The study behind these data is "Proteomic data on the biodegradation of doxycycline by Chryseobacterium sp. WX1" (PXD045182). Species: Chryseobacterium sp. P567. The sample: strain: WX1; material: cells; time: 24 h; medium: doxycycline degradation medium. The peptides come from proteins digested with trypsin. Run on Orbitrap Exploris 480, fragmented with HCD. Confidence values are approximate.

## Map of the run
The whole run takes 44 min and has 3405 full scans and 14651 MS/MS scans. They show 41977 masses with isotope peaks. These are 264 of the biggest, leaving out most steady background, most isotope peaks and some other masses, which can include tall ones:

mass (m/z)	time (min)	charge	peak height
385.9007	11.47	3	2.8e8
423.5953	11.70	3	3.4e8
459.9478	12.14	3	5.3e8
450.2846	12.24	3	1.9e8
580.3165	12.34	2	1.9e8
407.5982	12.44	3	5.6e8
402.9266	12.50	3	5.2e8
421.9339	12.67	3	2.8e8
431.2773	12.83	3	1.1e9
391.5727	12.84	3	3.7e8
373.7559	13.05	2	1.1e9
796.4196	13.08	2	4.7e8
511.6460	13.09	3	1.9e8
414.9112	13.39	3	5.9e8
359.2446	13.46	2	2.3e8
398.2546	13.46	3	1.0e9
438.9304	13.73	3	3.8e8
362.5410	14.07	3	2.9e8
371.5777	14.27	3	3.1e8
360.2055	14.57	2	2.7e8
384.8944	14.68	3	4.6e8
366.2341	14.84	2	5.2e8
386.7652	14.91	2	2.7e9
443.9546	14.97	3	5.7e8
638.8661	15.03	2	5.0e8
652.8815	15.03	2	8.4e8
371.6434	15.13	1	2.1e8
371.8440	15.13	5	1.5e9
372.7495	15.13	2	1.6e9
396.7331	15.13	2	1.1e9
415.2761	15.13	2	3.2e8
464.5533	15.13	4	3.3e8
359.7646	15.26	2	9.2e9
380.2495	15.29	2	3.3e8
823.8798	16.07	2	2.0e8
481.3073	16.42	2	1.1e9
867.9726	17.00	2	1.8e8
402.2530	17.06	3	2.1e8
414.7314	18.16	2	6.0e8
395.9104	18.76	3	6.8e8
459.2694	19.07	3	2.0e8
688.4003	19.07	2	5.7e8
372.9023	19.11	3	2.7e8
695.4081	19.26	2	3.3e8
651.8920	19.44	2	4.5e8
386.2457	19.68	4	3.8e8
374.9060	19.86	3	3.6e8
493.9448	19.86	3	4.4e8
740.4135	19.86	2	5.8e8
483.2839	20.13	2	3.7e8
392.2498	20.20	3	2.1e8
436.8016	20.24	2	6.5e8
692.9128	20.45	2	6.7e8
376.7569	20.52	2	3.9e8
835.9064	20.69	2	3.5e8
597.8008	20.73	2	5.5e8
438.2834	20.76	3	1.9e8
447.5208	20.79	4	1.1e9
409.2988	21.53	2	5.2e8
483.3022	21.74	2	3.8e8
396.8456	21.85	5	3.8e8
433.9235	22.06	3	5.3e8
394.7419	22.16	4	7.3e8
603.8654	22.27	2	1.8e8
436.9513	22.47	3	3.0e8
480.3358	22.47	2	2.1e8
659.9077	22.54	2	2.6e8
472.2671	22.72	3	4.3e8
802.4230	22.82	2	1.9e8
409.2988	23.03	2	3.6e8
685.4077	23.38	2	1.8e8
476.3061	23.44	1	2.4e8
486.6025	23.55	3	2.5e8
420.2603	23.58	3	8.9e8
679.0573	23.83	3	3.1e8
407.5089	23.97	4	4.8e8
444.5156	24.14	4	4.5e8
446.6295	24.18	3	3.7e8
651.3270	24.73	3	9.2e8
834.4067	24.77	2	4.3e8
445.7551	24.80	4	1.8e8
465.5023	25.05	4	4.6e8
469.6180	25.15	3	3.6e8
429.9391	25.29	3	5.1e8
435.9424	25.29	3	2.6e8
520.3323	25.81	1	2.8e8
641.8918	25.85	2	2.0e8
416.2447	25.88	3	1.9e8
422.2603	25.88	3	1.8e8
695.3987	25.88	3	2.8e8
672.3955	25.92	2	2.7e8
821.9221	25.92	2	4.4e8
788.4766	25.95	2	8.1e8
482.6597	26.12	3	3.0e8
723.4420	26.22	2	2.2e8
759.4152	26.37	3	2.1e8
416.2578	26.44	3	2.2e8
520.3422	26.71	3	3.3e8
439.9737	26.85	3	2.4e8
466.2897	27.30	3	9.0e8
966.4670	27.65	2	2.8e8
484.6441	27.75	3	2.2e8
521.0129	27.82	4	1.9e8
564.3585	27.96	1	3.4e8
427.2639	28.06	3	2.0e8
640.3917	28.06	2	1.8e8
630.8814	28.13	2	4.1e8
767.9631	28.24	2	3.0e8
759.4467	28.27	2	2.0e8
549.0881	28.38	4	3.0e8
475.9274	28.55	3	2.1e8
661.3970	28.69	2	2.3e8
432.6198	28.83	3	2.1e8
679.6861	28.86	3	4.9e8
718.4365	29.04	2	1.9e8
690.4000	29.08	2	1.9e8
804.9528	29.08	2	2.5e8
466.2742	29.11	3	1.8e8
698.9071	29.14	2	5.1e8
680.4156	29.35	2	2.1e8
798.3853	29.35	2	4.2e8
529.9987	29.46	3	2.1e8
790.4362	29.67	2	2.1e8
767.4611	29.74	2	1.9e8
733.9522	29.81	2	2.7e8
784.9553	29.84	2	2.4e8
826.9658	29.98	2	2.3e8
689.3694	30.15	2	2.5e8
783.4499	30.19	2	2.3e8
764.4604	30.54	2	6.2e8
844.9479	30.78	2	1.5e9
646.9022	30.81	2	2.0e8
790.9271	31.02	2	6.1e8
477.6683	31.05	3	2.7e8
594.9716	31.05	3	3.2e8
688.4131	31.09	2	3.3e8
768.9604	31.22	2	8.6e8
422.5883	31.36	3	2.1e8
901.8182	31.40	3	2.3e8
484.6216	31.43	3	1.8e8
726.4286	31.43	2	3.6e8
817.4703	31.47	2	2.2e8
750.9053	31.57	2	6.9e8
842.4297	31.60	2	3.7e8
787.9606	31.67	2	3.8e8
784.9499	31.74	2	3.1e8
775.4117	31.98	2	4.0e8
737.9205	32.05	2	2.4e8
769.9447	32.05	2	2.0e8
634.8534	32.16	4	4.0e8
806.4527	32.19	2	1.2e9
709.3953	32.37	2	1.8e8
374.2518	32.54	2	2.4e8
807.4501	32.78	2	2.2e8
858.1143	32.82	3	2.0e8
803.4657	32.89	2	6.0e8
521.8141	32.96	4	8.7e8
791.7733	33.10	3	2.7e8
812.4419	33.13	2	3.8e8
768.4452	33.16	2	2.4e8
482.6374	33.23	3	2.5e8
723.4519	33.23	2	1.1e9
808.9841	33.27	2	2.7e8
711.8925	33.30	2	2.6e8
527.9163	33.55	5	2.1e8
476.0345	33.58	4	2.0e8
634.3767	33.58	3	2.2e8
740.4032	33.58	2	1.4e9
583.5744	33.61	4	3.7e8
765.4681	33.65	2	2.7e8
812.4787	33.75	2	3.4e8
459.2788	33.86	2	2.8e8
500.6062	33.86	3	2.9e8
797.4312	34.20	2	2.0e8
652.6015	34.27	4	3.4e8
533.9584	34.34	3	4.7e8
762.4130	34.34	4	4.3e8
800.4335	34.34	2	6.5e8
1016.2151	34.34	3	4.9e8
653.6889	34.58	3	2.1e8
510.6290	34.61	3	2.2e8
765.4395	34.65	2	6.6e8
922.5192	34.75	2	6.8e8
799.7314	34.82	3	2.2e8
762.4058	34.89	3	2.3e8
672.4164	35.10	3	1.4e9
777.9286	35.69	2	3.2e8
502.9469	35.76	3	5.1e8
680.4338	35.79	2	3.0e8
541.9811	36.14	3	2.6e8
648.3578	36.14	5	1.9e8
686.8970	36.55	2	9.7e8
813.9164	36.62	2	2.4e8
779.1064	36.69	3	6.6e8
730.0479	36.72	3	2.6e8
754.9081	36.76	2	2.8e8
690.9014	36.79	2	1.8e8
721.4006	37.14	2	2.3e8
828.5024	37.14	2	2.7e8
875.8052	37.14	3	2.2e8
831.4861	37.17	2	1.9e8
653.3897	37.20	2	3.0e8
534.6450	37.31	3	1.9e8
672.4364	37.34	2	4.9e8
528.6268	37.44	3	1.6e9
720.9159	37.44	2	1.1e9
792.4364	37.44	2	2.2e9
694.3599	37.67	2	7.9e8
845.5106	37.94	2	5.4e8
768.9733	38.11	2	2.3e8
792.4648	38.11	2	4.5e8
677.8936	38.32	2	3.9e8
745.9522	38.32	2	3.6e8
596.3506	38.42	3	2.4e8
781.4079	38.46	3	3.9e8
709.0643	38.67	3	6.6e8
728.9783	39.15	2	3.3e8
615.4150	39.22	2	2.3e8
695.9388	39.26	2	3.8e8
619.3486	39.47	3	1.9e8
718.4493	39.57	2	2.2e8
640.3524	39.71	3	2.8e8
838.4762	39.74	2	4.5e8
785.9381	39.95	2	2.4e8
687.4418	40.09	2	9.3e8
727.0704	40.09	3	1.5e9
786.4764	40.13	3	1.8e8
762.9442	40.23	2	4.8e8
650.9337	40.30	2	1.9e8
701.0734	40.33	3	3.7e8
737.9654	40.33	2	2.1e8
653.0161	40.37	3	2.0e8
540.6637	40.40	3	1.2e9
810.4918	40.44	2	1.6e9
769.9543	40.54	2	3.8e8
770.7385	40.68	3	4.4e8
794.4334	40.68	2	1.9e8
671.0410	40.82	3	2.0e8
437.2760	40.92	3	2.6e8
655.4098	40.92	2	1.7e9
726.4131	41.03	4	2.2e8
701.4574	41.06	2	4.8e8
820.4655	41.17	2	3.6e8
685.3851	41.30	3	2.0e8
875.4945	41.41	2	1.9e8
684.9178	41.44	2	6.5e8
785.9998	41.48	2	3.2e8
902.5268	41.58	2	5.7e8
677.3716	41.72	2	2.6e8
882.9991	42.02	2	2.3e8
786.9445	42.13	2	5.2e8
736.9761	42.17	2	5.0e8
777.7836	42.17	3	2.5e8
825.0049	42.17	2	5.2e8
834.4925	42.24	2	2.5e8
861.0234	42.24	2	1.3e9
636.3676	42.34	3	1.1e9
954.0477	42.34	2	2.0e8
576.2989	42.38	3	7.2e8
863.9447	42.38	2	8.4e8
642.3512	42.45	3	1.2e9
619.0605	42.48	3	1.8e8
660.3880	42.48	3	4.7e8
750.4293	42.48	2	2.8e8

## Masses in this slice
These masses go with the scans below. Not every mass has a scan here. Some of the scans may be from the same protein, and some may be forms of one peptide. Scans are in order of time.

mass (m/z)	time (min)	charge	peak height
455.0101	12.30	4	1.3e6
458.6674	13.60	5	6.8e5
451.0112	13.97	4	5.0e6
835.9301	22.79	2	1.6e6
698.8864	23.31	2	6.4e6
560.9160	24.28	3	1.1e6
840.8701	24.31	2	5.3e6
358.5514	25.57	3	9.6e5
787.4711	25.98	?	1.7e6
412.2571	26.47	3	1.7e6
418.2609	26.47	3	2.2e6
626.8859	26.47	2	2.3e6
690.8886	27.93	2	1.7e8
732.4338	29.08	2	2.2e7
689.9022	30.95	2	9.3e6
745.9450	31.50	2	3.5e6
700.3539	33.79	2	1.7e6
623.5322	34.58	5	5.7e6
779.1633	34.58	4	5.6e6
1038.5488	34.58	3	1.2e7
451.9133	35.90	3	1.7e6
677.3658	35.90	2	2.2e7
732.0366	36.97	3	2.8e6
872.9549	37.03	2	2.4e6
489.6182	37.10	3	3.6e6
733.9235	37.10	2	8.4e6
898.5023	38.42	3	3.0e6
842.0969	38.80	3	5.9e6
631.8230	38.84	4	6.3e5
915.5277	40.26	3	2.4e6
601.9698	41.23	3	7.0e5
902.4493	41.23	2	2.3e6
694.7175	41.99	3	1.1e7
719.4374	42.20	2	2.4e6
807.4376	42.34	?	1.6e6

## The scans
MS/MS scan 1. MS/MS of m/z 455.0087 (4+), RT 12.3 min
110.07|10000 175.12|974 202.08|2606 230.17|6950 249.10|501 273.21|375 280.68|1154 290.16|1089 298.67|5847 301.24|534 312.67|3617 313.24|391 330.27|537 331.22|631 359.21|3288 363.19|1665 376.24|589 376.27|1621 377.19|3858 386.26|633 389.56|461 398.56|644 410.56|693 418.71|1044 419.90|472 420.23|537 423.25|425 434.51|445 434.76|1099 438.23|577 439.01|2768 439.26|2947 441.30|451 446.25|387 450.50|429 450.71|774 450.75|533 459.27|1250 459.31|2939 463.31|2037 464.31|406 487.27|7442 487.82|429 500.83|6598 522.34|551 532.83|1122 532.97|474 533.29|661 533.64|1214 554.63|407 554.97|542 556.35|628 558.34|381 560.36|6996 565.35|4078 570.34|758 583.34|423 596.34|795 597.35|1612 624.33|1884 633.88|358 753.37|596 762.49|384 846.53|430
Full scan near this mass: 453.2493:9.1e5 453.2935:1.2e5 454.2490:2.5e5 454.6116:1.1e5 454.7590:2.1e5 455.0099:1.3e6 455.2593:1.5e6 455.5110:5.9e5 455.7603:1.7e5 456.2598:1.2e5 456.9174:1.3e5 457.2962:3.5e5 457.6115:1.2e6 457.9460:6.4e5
Possible sequences: {"(+229.16)-EQHEM(+15.99)K(+229.16)PSK(+229.16)": 0.99}
Ions assigned: 110.07 H immonium, 487.27 b2, 560.36 y3, 230.17 whole tag, 500.83 y5-CH4SO^2, 565.35 y6-CH4SO^2, 377.19 b4^2, 312.67 b3^2, 359.21 b1, 439.26 parent-CH4SO^4 M+1, 459.31 y4^2, 439.01 parent-CH4SO^4, 463.31 y2, 624.33 b3, 376.27 y1, 597.35 y6^2, 459.27 a2, 280.68 y3^2, 532.83 y5^2, 596.34 a3, 450.71 b5^2, 331.22 a1, 753.37 b4, 420.23 b6^3 M+1, 450.75 parent-NH3^4, 419.90 b6^3, 450.50 parent-H2O^4

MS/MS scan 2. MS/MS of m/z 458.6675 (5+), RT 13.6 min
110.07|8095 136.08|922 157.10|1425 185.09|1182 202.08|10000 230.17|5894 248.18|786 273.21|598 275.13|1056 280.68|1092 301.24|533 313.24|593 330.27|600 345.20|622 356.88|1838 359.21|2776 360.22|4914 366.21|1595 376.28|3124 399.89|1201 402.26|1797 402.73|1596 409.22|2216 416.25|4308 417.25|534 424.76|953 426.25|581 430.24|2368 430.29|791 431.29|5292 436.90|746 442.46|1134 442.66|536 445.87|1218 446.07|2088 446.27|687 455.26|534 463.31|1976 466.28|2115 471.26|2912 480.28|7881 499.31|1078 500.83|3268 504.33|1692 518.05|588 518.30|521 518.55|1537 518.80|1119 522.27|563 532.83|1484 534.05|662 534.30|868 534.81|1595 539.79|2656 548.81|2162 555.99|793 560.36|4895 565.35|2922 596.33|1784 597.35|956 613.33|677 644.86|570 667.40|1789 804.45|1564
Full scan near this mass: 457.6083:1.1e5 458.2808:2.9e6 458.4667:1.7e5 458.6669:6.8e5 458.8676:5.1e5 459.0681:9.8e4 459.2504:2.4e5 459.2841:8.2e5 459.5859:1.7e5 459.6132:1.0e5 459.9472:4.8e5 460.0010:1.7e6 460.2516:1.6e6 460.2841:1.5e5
Compared with scan 1, the neutral mass is about 472.30 Da heavier. Recurring here: scan 1's y1, y2, y3, y3^2, y5^2 and y6^2. Shifted by that mass, divided by the ion's charge: that scan's b3^2 to 548.81 (b5^2 here), b4^2 to 613.33 (b6^2 here).
Possible sequences: {"(+229.16)-DK(+229.16)EQHEM(+15.99)K(+229.16)PSK(+229.16)": 0.90}
Ions assigned: 110.07 H immonium, 480.28 b4^2, 230.17 whole tag, 560.36 y3, 416.25 b3^2, 500.83 y5-CH4SO^2, 376.28 y1, 565.35 y6-CH4SO^2, 409.22 b6^3, 548.81 b5^2, 446.07 parent-CH4SO^5 M+1, 463.31 y2, 366.21 b5^3, 532.83 y5^2, 445.87 parent-CH4SO^5, 280.68 y3^2, 597.35 y6^2, 446.27 parent-CH4SO^5 M+2, 613.33 b6^2, 345.20 b1, 455.26 parent-NH3^5

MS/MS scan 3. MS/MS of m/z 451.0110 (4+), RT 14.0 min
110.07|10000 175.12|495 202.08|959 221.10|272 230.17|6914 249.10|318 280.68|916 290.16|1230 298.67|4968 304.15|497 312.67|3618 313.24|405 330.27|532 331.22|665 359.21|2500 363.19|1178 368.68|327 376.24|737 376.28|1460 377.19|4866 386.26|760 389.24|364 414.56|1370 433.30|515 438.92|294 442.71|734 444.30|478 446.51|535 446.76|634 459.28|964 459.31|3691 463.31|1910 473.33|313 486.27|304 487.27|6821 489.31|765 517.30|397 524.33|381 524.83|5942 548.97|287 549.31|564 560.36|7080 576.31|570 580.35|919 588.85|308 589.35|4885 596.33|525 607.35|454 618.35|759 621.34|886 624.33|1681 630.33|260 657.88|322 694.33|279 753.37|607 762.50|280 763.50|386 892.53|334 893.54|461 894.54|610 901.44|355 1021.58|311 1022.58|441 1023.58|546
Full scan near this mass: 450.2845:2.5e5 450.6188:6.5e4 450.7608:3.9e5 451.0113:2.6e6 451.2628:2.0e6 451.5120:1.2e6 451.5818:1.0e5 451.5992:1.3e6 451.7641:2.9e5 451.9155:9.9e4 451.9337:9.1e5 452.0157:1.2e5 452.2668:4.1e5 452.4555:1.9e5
Relative to scan 1, the neutral mass is about 15.99 Da lighter. The peaks in common include scan 1's b3^2, b4, b4^2, y1, y2, y3, y3^2 and y4^2. Moved by the same mass, divided by the ion's charge: that scan's b5^2 to 442.71, b6^3 to 414.56, y5^2 to 524.83, y6^2 to 589.35.
Possible sequences: {"(+229.16)-EQHEMK(+229.16)PSK(+229.16)": 0.99}
Ions assigned: 110.07 H immonium, 560.36 y3, 230.17 whole tag, 487.27 b2, 524.83 y5^2, 589.35 y6^2, 377.19 b4^2, 459.31 y4^2, 312.67 b3^2, 359.21 b1, 463.31 y2, 624.33 b3, 376.28 y1, 414.56 b6^3, 459.28 a2, 580.35 y6-H2O^2, 280.68 y3^2, 621.34 b6^2, 489.31 int MK(+229.16), 618.35 int EMK(+229.16), 442.71 b5^2, 331.22 a1, 446.76 parent-NH3^4, 753.37 b4, 446.51 parent-H2O^4, 596.33 a3, 304.15 b3-NH3^2, 368.68 b4-NH3^2, 657.88 y7^2, 438.92 y7^3

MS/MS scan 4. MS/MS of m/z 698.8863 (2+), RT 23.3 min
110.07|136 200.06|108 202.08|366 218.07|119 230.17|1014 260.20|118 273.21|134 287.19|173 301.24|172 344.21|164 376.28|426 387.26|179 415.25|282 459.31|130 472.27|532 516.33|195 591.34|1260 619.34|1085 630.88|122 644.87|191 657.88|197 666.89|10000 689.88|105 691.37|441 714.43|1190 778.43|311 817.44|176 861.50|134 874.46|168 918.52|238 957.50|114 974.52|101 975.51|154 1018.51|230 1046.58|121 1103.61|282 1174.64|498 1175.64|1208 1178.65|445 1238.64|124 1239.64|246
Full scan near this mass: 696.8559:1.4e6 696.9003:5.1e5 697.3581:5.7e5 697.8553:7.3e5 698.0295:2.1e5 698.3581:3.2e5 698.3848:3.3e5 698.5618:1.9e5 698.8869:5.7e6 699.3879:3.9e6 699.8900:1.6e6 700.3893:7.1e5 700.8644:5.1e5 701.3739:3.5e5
Possible sequences: {"(+229.16)-GGAGFPTGM(+15.99)K(+229.16)": 0.99}
Ions assigned: 666.89 parent-CH4SO^2, 591.34 a5, 714.43 y5-CH4SO, 619.34 b5, 230.17 whole tag, 472.27 b4, 376.28 y1, 778.43 y5, 415.25 b3, 918.52 y7-CH4SO, 516.33 y3-CH4SO, 387.26 a3, 817.44 b7, 287.19 b1, 874.46 b8, 344.21 b2, 861.50 y6-CH4SO, 459.31 y2-CH4SO, 1046.58 y9-CH4SO, 957.50 b9-CH4SO, 689.88 parent-H2O^2

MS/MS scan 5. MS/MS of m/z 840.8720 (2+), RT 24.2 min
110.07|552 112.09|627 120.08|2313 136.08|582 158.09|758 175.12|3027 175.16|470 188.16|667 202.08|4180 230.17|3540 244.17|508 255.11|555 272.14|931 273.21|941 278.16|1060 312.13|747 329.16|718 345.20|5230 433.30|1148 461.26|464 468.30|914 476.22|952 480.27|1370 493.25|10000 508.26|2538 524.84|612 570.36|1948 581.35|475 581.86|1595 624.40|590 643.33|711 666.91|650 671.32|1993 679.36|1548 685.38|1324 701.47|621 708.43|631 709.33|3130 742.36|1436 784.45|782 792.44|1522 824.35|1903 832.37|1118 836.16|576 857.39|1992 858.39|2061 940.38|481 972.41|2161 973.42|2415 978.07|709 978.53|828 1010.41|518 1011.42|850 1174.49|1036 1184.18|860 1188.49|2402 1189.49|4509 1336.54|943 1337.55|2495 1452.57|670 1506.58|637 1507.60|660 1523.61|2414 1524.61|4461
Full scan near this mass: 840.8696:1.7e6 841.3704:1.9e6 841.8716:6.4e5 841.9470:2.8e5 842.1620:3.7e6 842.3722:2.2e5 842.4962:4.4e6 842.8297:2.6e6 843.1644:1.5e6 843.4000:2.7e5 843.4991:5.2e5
Possible sequences: {"(+229.16)-DYYADDTDFGNR": 0.99}
Ions assigned: 493.25 y4, 345.20 b1, 230.17 whole tag, 709.33 y6, 175.12 y1, 508.26 b2, 973.42 b6 M+1, 1188.49 b8, 120.08 F immonium, 972.41 b6, 858.39 b5 M+1, 671.32 b3, 857.39 b5, 824.35 y7, 742.36 b4, 480.27 a2, 476.22 y4-NH3, 1336.54 y11, 272.14 y2-NH3, 158.09 y1-NH3, 329.16 y3-NH3, 643.33 a3, 112.09 R-NH3 immonium, 136.08 Y immonium, 1010.41 y9

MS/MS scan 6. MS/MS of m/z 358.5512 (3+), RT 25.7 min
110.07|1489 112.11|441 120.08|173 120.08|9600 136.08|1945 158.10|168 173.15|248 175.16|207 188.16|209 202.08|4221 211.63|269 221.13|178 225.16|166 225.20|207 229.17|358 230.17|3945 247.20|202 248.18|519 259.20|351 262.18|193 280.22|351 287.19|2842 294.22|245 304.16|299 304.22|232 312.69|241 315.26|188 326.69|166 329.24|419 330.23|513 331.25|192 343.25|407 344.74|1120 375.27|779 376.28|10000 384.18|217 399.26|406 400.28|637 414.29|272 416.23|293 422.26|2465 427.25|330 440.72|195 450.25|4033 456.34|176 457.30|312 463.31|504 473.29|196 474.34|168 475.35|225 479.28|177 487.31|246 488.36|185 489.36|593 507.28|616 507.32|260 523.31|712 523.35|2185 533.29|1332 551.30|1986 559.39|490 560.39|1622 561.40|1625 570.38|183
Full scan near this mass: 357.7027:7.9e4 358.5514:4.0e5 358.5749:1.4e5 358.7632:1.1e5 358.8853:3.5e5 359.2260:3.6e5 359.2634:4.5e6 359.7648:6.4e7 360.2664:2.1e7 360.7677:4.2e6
Possible sequences: unassigned

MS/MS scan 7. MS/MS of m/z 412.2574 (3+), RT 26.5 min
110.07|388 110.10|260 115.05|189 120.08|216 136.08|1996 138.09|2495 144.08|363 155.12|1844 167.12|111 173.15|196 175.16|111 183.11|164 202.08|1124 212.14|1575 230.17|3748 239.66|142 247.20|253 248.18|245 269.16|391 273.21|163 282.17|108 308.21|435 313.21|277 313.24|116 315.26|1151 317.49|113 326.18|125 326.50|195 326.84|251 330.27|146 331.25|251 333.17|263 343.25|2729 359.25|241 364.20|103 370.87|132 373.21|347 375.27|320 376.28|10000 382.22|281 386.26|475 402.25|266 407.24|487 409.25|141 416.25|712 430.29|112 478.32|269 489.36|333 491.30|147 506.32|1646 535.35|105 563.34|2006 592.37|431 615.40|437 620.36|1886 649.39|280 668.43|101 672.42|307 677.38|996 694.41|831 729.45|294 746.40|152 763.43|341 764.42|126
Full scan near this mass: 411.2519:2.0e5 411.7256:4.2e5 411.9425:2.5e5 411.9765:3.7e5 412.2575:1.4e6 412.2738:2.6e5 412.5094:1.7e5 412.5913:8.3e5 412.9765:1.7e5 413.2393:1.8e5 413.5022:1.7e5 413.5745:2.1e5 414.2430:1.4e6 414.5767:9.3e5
Possible sequences: {"(+229.16)-IYGNS(-18.01)IK(+229.16)": 0.90}
Ions assigned: 376.28 y1, 230.17 whole tag, 343.25 b1, 563.34 b3, 136.08 Y immonium, 155.12 int S(-18.01)I-CO, 506.32 b2, 315.26 a1, 677.38 b4, 489.36 y2, 672.42 y4, 729.45 y5, 649.39 a4, 478.32 a2, 359.25 y1-NH3, 183.11 int S(-18.01)I, 746.40 b5, 535.35 a3

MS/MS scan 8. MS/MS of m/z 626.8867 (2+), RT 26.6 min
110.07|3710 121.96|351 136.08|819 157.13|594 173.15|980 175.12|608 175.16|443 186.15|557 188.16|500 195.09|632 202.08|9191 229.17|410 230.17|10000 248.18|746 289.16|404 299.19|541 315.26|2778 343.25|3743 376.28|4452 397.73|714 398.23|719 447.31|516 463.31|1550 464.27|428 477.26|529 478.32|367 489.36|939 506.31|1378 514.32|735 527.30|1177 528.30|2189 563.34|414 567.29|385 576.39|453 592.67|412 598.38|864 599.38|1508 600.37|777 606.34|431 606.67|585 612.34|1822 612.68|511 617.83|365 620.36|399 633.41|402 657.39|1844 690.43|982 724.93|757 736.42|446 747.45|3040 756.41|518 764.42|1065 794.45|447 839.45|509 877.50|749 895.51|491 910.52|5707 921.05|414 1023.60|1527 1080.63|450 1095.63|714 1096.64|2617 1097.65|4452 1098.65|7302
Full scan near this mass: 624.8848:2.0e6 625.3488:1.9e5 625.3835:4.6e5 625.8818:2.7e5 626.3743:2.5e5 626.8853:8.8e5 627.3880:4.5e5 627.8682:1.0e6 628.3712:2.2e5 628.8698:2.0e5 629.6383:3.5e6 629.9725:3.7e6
Compared with scan 7, the neutral mass is about 18.01 Da heavier. The peaks in common include scan 7's b1, b2, b3, y1 and y2. Moved by the same mass: scan 7's b5 to 764.42, y4 to 690.43, y5 to 747.45.
Possible sequences: {"(+229.16)-IYGNSIK(+229.16)": 0.99}
Ions assigned: 230.17 whole tag, 910.52 y6, 376.28 y1, 343.25 b1, 747.45 y5, 315.26 a1, 506.31 b2, 764.42 b5, 690.43 y4, 489.36 y2, 136.08 Y immonium, 877.50 b6, 576.39 y3, 736.42 a5, 563.34 b3, 478.32 a2

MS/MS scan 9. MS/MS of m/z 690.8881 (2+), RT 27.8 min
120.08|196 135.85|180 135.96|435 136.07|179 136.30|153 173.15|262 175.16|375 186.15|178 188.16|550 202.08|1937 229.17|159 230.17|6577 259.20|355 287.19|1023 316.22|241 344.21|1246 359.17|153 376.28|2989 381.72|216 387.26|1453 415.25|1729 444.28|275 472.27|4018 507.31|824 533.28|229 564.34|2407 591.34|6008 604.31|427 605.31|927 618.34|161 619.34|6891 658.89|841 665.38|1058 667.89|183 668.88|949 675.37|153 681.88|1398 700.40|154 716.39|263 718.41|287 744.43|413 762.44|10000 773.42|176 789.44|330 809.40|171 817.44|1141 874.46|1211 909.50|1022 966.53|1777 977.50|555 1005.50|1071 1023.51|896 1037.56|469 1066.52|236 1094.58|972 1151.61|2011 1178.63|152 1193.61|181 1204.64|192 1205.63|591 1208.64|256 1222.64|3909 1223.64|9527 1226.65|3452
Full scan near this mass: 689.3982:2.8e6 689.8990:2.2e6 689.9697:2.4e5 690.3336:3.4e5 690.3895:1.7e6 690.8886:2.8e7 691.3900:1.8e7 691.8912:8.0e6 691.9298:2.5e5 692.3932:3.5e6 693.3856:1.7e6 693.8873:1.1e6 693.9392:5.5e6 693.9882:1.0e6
Against scan 4, the neutral mass is about 16.00 Da lighter. The peaks in common include scan 4's b1, b2, b3, b4, b5, b7, b8 and y1. Moved by the same mass: that scan's y5 to 762.44.
Possible sequences: {"(+229.16)-GGAGFPTGMK(+229.16)": 0.99}
Ions assigned: 762.44 y5, 619.34 b5, 230.17 whole tag, 591.34 a5, 472.27 b4, 376.28 y1, 564.34 y3, 966.53 y7, 415.25 b3, 387.26 a3, 681.88 parent-H2O^2, 344.21 b2, 874.46 b8, 817.44 b7, 1005.50 b9, 665.38 y4, 287.19 b1, 909.50 y6, 1094.58 y9, 507.31 y2, 977.50 a9, 1037.56 y8, 744.43 y5-H2O, 259.20 a1, 789.44 a7, 444.28 a4, 716.39 b6, 316.22 a2, 381.72 y5^2, 120.08 F immonium

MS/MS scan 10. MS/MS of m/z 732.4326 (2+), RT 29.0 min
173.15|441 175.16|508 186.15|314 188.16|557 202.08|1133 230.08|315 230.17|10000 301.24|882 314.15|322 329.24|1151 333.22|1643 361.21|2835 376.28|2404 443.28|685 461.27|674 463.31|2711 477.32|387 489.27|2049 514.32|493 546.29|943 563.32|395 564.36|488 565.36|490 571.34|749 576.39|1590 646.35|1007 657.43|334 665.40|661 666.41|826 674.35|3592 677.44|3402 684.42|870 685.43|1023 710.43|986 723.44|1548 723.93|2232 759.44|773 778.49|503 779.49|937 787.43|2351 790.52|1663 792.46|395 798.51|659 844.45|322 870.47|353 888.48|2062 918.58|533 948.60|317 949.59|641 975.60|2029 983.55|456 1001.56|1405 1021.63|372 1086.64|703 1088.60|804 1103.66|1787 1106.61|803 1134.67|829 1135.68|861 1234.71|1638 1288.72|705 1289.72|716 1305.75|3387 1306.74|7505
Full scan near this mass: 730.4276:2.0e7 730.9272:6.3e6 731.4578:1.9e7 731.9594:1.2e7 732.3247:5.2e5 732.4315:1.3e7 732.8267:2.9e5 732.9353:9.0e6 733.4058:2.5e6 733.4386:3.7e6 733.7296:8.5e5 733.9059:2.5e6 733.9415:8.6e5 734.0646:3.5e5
Possible sequences: {"(+229.16)-MQGQITLSK(+229.16)": 0.90}
Ions assigned: 230.17 whole tag, 674.35 b4, 677.44 y4, 361.21 b1, 463.31 y2, 376.28 y1, 787.43 b5, 723.93 parent-NH3^2, 888.48 b6, 489.27 b2, 975.60 y7, 1103.66 y8, 790.52 y5, 333.22 a1, 576.39 y3, 723.44 parent-H2O^2, 1001.56 b7, 646.35 a4, 546.29 b3, 1088.60 b8, 759.44 a5, 1086.64 y8-NH3, 461.27 a2, 918.58 y6, 983.55 b7-H2O, 870.47 b6-H2O, 314.15 int QGQ
Probable second peptide in the scan: (+229.16)-VNAGIITSTK(+229.16), charge 2, m/z 731.46; its peaks: 443.28 b2, 477.32 y2, 514.32 b3, 564.36 y3, 571.34 b4, 665.40 y4, 684.42 b5, 778.49 y5, 948.60 y7

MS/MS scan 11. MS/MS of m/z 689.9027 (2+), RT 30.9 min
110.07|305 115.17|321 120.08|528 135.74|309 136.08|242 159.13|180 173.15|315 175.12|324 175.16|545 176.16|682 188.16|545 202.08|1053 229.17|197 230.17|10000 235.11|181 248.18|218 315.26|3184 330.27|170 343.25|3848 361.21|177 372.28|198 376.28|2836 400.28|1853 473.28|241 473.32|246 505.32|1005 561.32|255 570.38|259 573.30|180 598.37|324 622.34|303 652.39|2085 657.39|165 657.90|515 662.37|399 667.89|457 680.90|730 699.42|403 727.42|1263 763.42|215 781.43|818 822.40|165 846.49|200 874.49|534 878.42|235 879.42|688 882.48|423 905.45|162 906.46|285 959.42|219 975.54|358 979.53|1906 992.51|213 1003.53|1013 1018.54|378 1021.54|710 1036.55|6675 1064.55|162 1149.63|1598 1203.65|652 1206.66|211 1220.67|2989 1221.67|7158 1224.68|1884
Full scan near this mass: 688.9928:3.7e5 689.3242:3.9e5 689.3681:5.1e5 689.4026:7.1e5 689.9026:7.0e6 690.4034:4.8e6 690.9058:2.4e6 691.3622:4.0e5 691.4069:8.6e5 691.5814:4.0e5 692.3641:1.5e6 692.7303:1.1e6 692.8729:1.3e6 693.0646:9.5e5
Possible sequences: {"(+229.16)-IGPTEFEK(+229.16)": 0.99}
Ions assigned: 230.17 whole tag, 1036.55 y7, 343.25 b1, 315.26 a1, 376.28 y1, 652.39 y3, 979.53 y6, 400.28 b2, 727.42 b5, 1003.53 b7, 505.32 y2, 781.43 y4, 680.90 parent-H2O^2, 874.49 b6, 120.08 F immonium, 882.48 y5, 699.42 a5, 1018.54 y7-H2O, 975.54 a7, 598.37 b4, 570.38 a4, 763.42 y4-H2O, 846.49 a6, 372.28 a2

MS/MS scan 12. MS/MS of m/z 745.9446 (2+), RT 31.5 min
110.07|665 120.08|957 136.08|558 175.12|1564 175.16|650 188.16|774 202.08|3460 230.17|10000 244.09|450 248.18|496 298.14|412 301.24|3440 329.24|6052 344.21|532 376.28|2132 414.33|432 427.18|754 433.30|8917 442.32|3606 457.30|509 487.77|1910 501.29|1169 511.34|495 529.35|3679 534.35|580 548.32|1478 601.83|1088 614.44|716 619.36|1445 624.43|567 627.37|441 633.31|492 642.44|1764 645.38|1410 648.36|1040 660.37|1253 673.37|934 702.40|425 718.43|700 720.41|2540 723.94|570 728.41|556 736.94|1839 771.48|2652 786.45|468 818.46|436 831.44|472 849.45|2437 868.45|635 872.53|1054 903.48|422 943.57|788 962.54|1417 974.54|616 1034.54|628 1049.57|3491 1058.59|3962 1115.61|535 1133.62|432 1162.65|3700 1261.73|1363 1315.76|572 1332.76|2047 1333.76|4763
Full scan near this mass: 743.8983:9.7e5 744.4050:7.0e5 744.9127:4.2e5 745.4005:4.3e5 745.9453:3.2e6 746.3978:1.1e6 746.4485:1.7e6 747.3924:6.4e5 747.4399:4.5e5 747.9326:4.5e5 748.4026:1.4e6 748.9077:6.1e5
Possible sequences: {"(+229.16)-VLSIETADGK(+229.16)": 0.99}
Ions assigned: 230.17 whole tag, 433.30 y2, 329.24 b1, 1058.59 b8, 1162.65 y9, 529.35 b3, 442.32 b2, 1049.57 y8, 301.24 a1, 771.48 b5, 720.41 y5, 849.45 y6, 376.28 y1, 736.94 parent-H2O^2, 642.44 b4, 548.32 y3, 619.36 y4, 962.54 y7, 872.53 b6, 943.57 b7, 614.44 a4, 624.43 b4-H2O, 1115.61 b9, 511.34 b3-H2O, 831.44 y6-H2O, 244.09 int ADG, 414.33 a2, 702.40 y5-H2O

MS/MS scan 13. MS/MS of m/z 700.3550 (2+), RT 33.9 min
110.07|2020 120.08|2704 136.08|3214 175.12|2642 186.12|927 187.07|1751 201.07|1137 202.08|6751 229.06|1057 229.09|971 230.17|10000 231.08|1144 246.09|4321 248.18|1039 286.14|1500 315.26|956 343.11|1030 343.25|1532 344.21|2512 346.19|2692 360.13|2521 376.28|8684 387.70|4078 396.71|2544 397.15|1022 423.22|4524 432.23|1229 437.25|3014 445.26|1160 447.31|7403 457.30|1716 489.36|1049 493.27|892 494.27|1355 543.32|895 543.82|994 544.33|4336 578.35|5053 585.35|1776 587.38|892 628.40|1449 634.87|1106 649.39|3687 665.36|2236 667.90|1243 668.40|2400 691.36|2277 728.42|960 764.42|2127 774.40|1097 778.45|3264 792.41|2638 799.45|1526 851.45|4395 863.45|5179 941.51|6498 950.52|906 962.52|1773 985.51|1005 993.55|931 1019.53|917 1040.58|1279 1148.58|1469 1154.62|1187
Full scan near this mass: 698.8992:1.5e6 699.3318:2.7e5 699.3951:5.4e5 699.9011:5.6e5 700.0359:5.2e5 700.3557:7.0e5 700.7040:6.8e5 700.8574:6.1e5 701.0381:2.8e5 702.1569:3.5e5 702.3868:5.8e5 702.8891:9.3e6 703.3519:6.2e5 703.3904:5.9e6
Possible sequences: {"MNNVYIIDYVR": 0.99}
Ions assigned: 941.51 y7, 246.09 b2, 778.45 y6, 136.08 Y immonium, 437.25 y3, 175.12 y1, 360.13 b3, 665.36 y5, 1040.58 y8, 1154.62 y9, 229.06 b2-NH3, 343.11 b3-NH3

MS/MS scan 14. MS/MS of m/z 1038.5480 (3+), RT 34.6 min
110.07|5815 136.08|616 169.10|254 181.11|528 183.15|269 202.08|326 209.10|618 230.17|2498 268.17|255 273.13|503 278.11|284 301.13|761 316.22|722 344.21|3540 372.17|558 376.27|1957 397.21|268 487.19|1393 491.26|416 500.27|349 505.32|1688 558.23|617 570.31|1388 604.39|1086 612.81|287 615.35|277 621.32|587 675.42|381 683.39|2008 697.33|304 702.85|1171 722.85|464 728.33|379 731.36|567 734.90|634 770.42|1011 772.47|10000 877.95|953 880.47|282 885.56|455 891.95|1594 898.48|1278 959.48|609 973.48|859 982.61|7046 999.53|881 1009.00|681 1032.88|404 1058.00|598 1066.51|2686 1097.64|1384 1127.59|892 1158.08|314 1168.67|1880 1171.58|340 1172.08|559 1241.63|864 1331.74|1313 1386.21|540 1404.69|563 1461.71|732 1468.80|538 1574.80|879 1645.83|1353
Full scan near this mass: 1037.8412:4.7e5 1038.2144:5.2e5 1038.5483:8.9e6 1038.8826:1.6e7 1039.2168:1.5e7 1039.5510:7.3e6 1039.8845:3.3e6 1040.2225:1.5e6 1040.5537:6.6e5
Possible sequences: {"(+229.16)-NPELSQTQNYGLAHYADPIPAVEK(+229.16)": 0.99}
Ions assigned: 772.47 y5, 982.61 y7, 110.07 H immonium, 344.21 b1, 1066.51 b17^2, 230.17 whole tag, 683.39 b4, 376.27 y1, 1168.67 y9, 505.32 y2, 891.95 b14^2, 487.19 int HYAD, 570.31 b3, 1097.64 y8, 1645.83 b13, 1331.74 y10, 898.48 b6, 604.39 y3, 770.42 b5, 1127.59 b8, 999.53 b7, 1574.80 b12, 1241.63 b9, 973.48 b15^2, 301.13 int HY, 1461.71 b11, 316.22 a1, 1009.00 b16^2, 734.90 y11^2, 209.10 int AH, 136.08 Y immonium, 1058.00 b17-NH3^2, 1404.69 b10, 1172.08 b19^2 M+1, 372.17 int AHY, 1468.80 y11, 181.11 int AH-CO, 273.13 int HY-CO, 885.56 y6, 1032.88 parent-NH3^3, 675.42 y4, 1171.58 b19^2, 278.11 int NY, 880.47 b6-H2O, 397.21 int ADPI, 268.17 int PAV, 169.10 int PA

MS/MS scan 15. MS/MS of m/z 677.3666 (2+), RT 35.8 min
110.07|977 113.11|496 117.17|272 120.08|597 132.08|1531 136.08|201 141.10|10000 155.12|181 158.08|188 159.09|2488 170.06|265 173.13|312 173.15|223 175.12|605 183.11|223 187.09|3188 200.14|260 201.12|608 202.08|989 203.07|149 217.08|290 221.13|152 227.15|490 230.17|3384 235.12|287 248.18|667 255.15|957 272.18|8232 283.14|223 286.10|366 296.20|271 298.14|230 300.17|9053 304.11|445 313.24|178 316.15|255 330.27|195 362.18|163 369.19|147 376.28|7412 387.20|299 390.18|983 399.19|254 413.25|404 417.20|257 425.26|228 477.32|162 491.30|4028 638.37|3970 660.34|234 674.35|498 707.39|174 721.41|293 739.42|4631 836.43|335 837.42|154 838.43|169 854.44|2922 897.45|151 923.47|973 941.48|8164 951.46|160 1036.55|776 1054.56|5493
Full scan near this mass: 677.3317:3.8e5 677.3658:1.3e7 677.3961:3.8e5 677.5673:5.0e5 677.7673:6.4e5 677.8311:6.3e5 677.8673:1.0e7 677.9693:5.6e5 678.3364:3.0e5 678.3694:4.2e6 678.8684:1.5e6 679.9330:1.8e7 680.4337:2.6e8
Possible sequences: {"LWLSDTFDK(+229.16)": 0.98}
Ions assigned: 300.17 b2, 272.18 a2, 941.48 y6, 376.28 y1, 1054.56 y7, 739.42 y4, 491.30 y2, 638.37 y3, 230.17 whole tag, 854.44 y5, 159.09 W immonium, 923.47 y6-H2O, 1036.55 y7-H2O, 201.12 int LS, 120.08 F immonium, 304.11 int SDT, 413.25 b3, 286.10 int SDT-H2O, 836.43 y5-H2O, 173.13 int LS-CO, 387.20 int WLS, 721.41 y4-H2O, 217.08 int DT, 417.20 int LSDT, 316.15 int LSD, 298.14 int LSD-H2O, 183.11 int LS-H2O, 837.42 y5-NH3, 203.07 int SD, 369.19 int WLS-H2O

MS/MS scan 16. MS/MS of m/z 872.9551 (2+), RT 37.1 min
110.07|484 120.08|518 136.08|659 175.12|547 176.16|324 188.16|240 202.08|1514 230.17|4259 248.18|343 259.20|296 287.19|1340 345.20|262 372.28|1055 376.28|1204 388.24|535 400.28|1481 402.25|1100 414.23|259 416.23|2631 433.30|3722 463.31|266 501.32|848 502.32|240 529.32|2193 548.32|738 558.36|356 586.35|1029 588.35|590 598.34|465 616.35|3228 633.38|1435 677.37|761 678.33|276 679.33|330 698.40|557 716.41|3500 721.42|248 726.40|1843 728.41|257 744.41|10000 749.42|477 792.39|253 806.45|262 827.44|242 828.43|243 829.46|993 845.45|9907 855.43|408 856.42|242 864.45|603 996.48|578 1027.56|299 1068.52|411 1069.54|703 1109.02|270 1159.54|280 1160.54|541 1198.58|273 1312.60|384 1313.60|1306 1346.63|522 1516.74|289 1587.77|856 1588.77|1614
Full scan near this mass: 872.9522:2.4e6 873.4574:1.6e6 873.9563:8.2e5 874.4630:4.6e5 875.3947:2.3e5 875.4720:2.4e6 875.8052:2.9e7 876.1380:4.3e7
Possible sequences: {"(+229.16)-GIWYGFDEN(+0.98)GK(+229.16)": 0.90}
Ions assigned: 230.17 whole tag, 433.30 y2, 400.28 b2, 287.19 b1, 376.28 y1, 372.28 a2, 586.35 b3, 677.37 y4, 548.32 y3, 136.08 Y immonium, 996.48 y7, 120.08 F immonium, 749.42 b4, 1312.60 b9, 558.36 a3, 259.20 a1, 1159.54 y8, 792.39 y5, 721.42 a4

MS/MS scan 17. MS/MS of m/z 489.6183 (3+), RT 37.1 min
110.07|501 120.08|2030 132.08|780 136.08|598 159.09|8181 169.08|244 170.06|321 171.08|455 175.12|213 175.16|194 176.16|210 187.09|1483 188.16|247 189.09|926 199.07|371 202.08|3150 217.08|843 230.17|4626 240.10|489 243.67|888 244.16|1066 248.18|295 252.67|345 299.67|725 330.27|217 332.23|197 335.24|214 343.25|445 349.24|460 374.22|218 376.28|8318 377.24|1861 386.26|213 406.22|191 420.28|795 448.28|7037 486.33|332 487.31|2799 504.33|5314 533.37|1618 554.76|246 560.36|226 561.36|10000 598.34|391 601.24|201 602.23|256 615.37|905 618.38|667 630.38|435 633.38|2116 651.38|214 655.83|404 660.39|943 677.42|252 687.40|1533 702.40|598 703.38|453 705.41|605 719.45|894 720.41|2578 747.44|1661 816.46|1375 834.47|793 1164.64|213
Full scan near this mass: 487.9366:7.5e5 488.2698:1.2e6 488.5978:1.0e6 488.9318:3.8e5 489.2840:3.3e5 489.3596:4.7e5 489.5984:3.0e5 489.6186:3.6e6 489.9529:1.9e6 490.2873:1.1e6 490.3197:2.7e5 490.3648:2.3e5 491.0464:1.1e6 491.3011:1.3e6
Possible sequences: {"(+229.16)-FALWSQ(+0.98)QK(+229.16)": 0.99}
Ions assigned: 561.36 b3, 376.28 y1, 159.09 W immonium, 448.28 b2, 504.33 y2, 230.17 whole tag, 487.31 y2-NH3, 720.41 y4, 633.38 y3, 120.08 F immonium, 377.24 b1, 747.44 b4, 533.37 a3, 816.46 b5-H2O, 244.16 y2-NH3^2, 189.09 int SQ(+0.98)-CO, 615.37 y3-H2O, 719.45 a4, 217.08 int SQ(+0.98), 420.28 a2, 834.47 b5, 702.40 y4-H2O, 349.24 a1, 703.38 y4-NH3, 199.07 int SQ(+0.98)-H2O, 252.67 y2^2, 486.33 y2-H2O

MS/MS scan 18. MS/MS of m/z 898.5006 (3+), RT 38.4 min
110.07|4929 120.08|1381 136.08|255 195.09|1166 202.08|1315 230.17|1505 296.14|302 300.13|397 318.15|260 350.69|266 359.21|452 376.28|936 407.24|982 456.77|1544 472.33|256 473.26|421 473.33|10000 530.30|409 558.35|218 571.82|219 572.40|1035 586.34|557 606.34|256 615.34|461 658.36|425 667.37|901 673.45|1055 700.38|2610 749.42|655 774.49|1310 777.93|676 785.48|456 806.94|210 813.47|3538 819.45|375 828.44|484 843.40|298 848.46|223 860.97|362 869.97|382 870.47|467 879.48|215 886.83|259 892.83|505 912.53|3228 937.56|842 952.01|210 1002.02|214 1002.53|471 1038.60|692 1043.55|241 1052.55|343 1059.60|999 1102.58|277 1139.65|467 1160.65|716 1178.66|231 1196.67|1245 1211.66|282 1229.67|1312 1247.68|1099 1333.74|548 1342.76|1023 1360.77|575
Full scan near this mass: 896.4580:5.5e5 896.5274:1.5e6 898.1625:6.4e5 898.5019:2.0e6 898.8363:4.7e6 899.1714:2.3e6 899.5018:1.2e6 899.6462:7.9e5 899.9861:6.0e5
Possible sequences: {"(+229.16)-ENLNIVFTSIHGTTYTTVPK(+229.16)": 0.99}
Ions assigned: 473.33 y2, 110.07 H immonium, 813.47 b5, 912.53 b6, 700.38 b4, 230.17 whole tag, 120.08 F immonium, 1229.67 b9-H2O, 774.49 y5, 1196.67 y9, 195.09 int HG, 1247.68 b9, 673.45 y4, 572.40 y3, 1342.76 b10-H2O, 1059.60 b7, 376.28 y1, 667.37 y10^2, 937.56 y6, 1160.65 b8, 1038.60 y7, 777.93 b12^2, 749.42 b11^2, 1360.77 b10, 586.34 b3, 1333.74 y10, 892.83 parent-NH3^3, 828.44 b13^2, 1002.53 b16-NH3^2, 1139.65 y8, 870.47 b14-H2O^2 M+1, 785.48 a5, 359.21 b1, 658.36 y10-H2O^2, 473.26 b2, 869.97 b14-H2O^2, 819.45 b13-H2O^2, 1052.55 b17-H2O^2, 296.14 int HGT, 1102.58 b18-NH3^2, 136.08 Y immonium, 1178.66 y9-H2O, 558.35 a3, 1002.02 b16-H2O^2

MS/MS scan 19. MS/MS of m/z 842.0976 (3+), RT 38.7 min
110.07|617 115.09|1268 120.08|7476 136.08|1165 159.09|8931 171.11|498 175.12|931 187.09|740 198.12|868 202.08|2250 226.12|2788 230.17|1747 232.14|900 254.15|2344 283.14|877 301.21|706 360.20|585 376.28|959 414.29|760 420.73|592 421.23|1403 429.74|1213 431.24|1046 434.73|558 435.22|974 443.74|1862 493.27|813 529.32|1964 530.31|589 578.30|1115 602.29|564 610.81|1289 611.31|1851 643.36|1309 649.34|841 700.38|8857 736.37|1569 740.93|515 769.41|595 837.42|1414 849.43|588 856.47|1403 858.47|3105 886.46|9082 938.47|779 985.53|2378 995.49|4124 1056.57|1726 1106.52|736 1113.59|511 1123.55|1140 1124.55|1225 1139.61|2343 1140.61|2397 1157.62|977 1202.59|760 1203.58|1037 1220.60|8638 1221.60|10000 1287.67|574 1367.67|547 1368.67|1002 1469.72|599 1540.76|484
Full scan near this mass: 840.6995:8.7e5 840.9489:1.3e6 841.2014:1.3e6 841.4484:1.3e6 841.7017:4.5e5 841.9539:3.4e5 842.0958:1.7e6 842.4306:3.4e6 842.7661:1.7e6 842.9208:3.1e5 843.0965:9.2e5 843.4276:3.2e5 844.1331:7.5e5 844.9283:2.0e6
Possible sequences: {"(+229.16)-ALDNGWVATFPQGTTSAFAQGR": 0.99}
Ions assigned: 1221.60 y12 M+1, 886.46 b6, 159.09 W immonium, 700.38 b5, 1220.60 y12, 120.08 F immonium, 995.49 y10, 858.47 a6, 226.12 int PQ, 1140.61 b9-H2O M+1, 985.53 b7, 1139.61 b9-H2O, 529.32 b3, 611.31 y12^2 M+1, 230.17 whole tag, 1056.57 b8, 736.37 y7, 837.42 y8, 643.36 b4, 610.81 y12^2, 1124.55 y11 M+1, 1123.55 y11, 578.30 y5, 431.24 y4, 1203.58 y12-NH3, 1157.62 b9, 175.12 y1, 232.14 y2, 283.14 int PQG, 198.12 int PQ-CO, 649.34 y6, 938.47 y9, 414.29 b2, 1202.59 y12-H2O, 1106.52 y11-NH3, 301.21 b1, 360.20 y3, 602.29 y12-NH3^2, 1367.67 y13, 171.11 int VA

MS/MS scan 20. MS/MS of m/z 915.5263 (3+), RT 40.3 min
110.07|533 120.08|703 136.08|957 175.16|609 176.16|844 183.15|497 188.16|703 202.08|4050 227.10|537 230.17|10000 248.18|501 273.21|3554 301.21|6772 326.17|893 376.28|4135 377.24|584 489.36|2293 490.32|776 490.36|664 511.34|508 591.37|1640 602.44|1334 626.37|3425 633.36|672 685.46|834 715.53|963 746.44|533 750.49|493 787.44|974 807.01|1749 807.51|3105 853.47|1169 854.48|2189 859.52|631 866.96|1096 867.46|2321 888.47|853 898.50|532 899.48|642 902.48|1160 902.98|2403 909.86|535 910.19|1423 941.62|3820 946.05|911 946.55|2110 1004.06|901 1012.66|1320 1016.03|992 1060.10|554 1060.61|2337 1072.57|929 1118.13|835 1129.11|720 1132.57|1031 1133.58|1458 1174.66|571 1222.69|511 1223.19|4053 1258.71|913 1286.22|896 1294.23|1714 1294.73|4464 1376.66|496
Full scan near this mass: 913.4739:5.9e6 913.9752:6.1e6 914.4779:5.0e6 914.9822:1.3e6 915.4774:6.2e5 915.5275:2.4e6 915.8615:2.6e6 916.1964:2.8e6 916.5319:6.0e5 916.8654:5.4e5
Possible sequences: {"(+229.16)-APLDIDYDNEK(+229.16)APEILLK(+229.16)": 0.99}
Ions assigned: 230.17 whole tag, 301.21 b1, 376.28 y1, 941.62 y6, 273.21 a1, 626.37 b4, 807.51 y10^2 M+1, 902.98 b12^2 M+1, 489.36 y2, 854.48 b6, 807.01 y10^2, 910.19 parent-NH3^3 M+1, 602.44 y3, 1012.66 y7, 902.48 b12^2, 866.96 b11^2, 1132.57 b8, 715.53 y4, 136.08 Y immonium, 946.05 y12^2, 326.17 int PLD, 685.46 y8^2, 1060.10 y14^2, 909.86 parent-NH3^3, 1222.69 y17^2, 511.34 b3

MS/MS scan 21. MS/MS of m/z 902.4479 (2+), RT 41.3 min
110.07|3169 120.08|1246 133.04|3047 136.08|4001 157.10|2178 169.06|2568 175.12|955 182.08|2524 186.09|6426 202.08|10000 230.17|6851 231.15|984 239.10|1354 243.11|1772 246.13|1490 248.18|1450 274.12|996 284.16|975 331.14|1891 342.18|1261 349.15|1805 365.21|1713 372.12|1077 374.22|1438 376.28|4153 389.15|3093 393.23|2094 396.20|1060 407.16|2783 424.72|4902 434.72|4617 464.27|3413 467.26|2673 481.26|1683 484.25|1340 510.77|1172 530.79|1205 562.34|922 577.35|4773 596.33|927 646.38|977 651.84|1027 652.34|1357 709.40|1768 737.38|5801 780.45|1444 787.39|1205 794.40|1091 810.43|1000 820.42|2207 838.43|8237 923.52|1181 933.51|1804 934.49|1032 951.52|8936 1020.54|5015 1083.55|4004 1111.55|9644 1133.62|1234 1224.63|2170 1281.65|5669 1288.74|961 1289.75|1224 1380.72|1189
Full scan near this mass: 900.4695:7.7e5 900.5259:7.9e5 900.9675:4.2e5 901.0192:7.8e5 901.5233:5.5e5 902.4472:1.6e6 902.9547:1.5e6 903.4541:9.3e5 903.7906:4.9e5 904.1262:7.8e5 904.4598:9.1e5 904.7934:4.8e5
Possible sequences: {"(+229.16)-YALC(+57.02)TLC(+57.02)IGVGQGY": 0.99}
Ions assigned: 1111.55 b7, 951.52 b6, 838.43 b5, 230.17 whole tag, 737.38 b4, 1281.65 b9, 577.35 b3, 1083.55 a7, 136.08 Y immonium, 464.27 b2, 133.04 C(cam) immonium, 407.16 y4-NH3, 182.08 y1, 820.42 b5-H2O, 1224.63 b8, 393.23 b1, 331.14 int C(+57.02)IG, 349.15 y3-H2O, 933.51 b6-H2O, 243.11 int GQG, 239.10 y2, 342.18 int GVGQ, 1380.72 b10, 923.52 a6

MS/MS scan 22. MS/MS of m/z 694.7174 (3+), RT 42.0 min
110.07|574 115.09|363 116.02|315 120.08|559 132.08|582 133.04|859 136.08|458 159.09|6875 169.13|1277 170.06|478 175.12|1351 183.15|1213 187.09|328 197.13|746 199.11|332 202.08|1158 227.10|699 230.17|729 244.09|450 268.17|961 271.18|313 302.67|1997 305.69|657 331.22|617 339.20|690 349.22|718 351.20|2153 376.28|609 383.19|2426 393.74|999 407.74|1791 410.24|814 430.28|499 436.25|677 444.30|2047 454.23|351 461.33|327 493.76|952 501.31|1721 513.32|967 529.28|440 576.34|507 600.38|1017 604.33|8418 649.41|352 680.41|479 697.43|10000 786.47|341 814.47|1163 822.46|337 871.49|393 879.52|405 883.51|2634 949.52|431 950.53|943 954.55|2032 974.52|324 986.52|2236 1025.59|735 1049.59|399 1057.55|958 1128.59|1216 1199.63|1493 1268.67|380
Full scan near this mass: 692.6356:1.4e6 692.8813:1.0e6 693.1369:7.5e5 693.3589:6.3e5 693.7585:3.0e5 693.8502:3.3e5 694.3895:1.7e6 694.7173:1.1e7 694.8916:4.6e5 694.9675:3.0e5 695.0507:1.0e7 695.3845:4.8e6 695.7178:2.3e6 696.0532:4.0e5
Possible sequences: {"(+229.16)-TIC(+57.02)PLGDAAAWPVAAAIR": 0.99}
Ions assigned: 697.43 y7, 604.33 b3, 159.09 W immonium, 883.51 y8, 383.19 int PLGD, 986.52 b7, 444.30 b2, 954.55 y9, 501.31 y5, 1199.63 b10, 175.12 y1, 169.13 int PV-CO, 1128.59 b9, 814.47 b5, 600.38 y6, 268.17 int PLG, 1057.55 b8, 133.04 C(cam) immonium, 410.24 int PVAAA, 197.13 int PV, 1025.59 y10, 230.17 whole tag, 349.22 y7^2, 339.20 int PVAA, 331.22 b1, 576.34 a3, 430.28 y4, 680.41 y7-NH3, 244.09 int GDA, 871.49 b6, 1268.67 y13, 454.23 int PLGDA, 786.47 a5, 271.18 y2-NH3

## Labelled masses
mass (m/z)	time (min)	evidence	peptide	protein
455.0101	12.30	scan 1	(+229.16)-EQHEM(+15.99)K(+229.16)PSK(+229.16)	Uncharacterized protein (A0A411DRA6)
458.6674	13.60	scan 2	(+229.16)-DK(+229.16)EQHEM(+15.99)K(+229.16)PSK(+229.16)	Uncharacterized protein (A0A411DRA6)
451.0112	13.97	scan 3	(+229.16)-EQHEMK(+229.16)PSK(+229.16)	Uncharacterized protein (A0A411DRA6)
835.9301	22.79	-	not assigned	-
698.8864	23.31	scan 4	(+229.16)-GGAGFPTGM(+15.99)K(+229.16)	nuoF
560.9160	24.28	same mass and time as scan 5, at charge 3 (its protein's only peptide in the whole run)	(+229.16)-DYYADDTDFGNR	DUF7832 domain-containing protein (A0A411DQS6) (rests on one peptide)
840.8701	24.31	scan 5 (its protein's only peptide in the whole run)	(+229.16)-DYYADDTDFGNR	DUF7832 domain-containing protein (A0A411DQS6) (rests on one peptide)
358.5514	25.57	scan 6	not assigned	-
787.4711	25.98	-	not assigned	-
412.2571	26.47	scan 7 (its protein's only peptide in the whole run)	(+229.16)-IYGNS(-18.01)IK(+229.16)	a variant or close relative of Uncharacterized protein (A0A411DT48) (rests on one peptide)
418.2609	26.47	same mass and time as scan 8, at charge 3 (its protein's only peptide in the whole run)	(+229.16)-IYGNSIK(+229.16)	a variant or close relative of Uncharacterized protein (A0A411DT48) (rests on one peptide)
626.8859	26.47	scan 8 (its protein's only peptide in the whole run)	(+229.16)-IYGNSIK(+229.16)	a variant or close relative of Uncharacterized protein (A0A411DT48) (rests on one peptide)
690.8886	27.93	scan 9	(+229.16)-GGAGFPTGMK(+229.16)	nuoF
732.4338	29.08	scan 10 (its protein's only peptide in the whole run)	(+229.16)-MQGQITLSK(+229.16)	Type VI secretion system transmembrane protein TssO (A0A411DN75) (rests on one peptide)
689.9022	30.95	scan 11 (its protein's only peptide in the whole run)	(+229.16)-IGPTEFEK(+229.16)	Protein-L-isoaspartate O-methyltransferase (A0AAD0YR69) (rests on one peptide)
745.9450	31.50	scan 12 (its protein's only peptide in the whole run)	(+229.16)-VLSIETADGK(+229.16)	Aminotransferase class V-fold PLP-dependent enzyme (A0A411DMW1) (rests on one peptide)
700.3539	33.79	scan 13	MNNVYIIDYVR	pcaF
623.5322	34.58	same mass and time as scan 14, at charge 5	(+229.16)-NPELSQTQNYGLAHYADPIPAVEK(+229.16)	nuoF
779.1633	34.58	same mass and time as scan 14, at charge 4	(+229.16)-NPELSQTQNYGLAHYADPIPAVEK(+229.16)	nuoF
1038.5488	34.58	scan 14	(+229.16)-NPELSQTQNYGLAHYADPIPAVEK(+229.16)	nuoF
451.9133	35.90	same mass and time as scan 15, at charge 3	LWLSDTFDK(+229.16)	Phospho-sugar mutase (A0A411DN03)
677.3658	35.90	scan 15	LWLSDTFDK(+229.16)	Phospho-sugar mutase (A0A411DN03)
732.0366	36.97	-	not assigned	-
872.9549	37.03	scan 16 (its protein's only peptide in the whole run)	(+229.16)-GIWYGFDEN(+0.98)GK(+229.16)	MORN repeat variant (A0A411DN61) (rests on one peptide)
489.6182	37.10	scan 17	(+229.16)-FALWSQ(+0.98)QK(+229.16)	pcaF
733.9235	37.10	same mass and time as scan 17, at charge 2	(+229.16)-FALWSQ(+0.98)QK(+229.16)	pcaF
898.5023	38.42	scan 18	(+229.16)-ENLNIVFTSIHGTTYTTVPK(+229.16)	Phospho-sugar mutase (A0A411DN03)
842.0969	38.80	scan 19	(+229.16)-ALDNGWVATFPQGTTSAFAQGR	1-acyl-sn-glycerol-3-phosphate acyltransferase (A0AAD0YX03)
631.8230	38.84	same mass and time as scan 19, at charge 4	(+229.16)-ALDNGWVATFPQGTTSAFAQGR	1-acyl-sn-glycerol-3-phosphate acyltransferase (A0AAD0YX03)
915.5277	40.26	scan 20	(+229.16)-APLDIDYDNEK(+229.16)APEILLK(+229.16)	1-acyl-sn-glycerol-3-phosphate acyltransferase (A0AAD0YX03)
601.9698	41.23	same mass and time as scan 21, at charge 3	(+229.16)-YALC(+57.02)TLC(+57.02)IGVGQGY	pcaF
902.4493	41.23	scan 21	(+229.16)-YALC(+57.02)TLC(+57.02)IGVGQGY	pcaF
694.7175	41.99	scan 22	(+229.16)-TIC(+57.02)PLGDAAAWPVAAAIR	nuoF
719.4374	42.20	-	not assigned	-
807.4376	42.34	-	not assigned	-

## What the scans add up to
- Scans 1, 2 and 3: 2 peptides of Uncharacterized protein (EU348_17630, A0A411DRA6, Chryseobacterium indologenes). These scans cover residues 26-36 of its 139 residues.
- Scans 4, 9, 14 and 22: 3 peptides of NADH-quinone oxidoreductase subunit F (nuoF, A0A1Z3W898, Chryseobacterium indologenes). These scans cover residues 54-63, 398-415 and 427-450 of its 452 residues.
- Scans 13, 17 and 21: 3 peptides of Beta-ketoadipyl-CoA thiolase (pcaF, A0AAD0YYA5, Chryseobacterium indologenes). These scans cover residues 1-11, 184-191 and 381-394 of its 401 residues.
- Scans 15 and 18: 2 peptides of Phospho-sugar mutase (EU348_11380, A0A411DN03, Chryseobacterium indologenes). These scans cover residues 9-17 and 220-239 of its 571 residues.
- Scans 19 and 20: 2 peptides of 1-acyl-sn-glycerol-3-phosphate acyltransferase (EG352_20405, A0AAD0YX03, Chryseobacterium indologenes). These scans cover residues 151-172 and 218-235 of its 268 residues.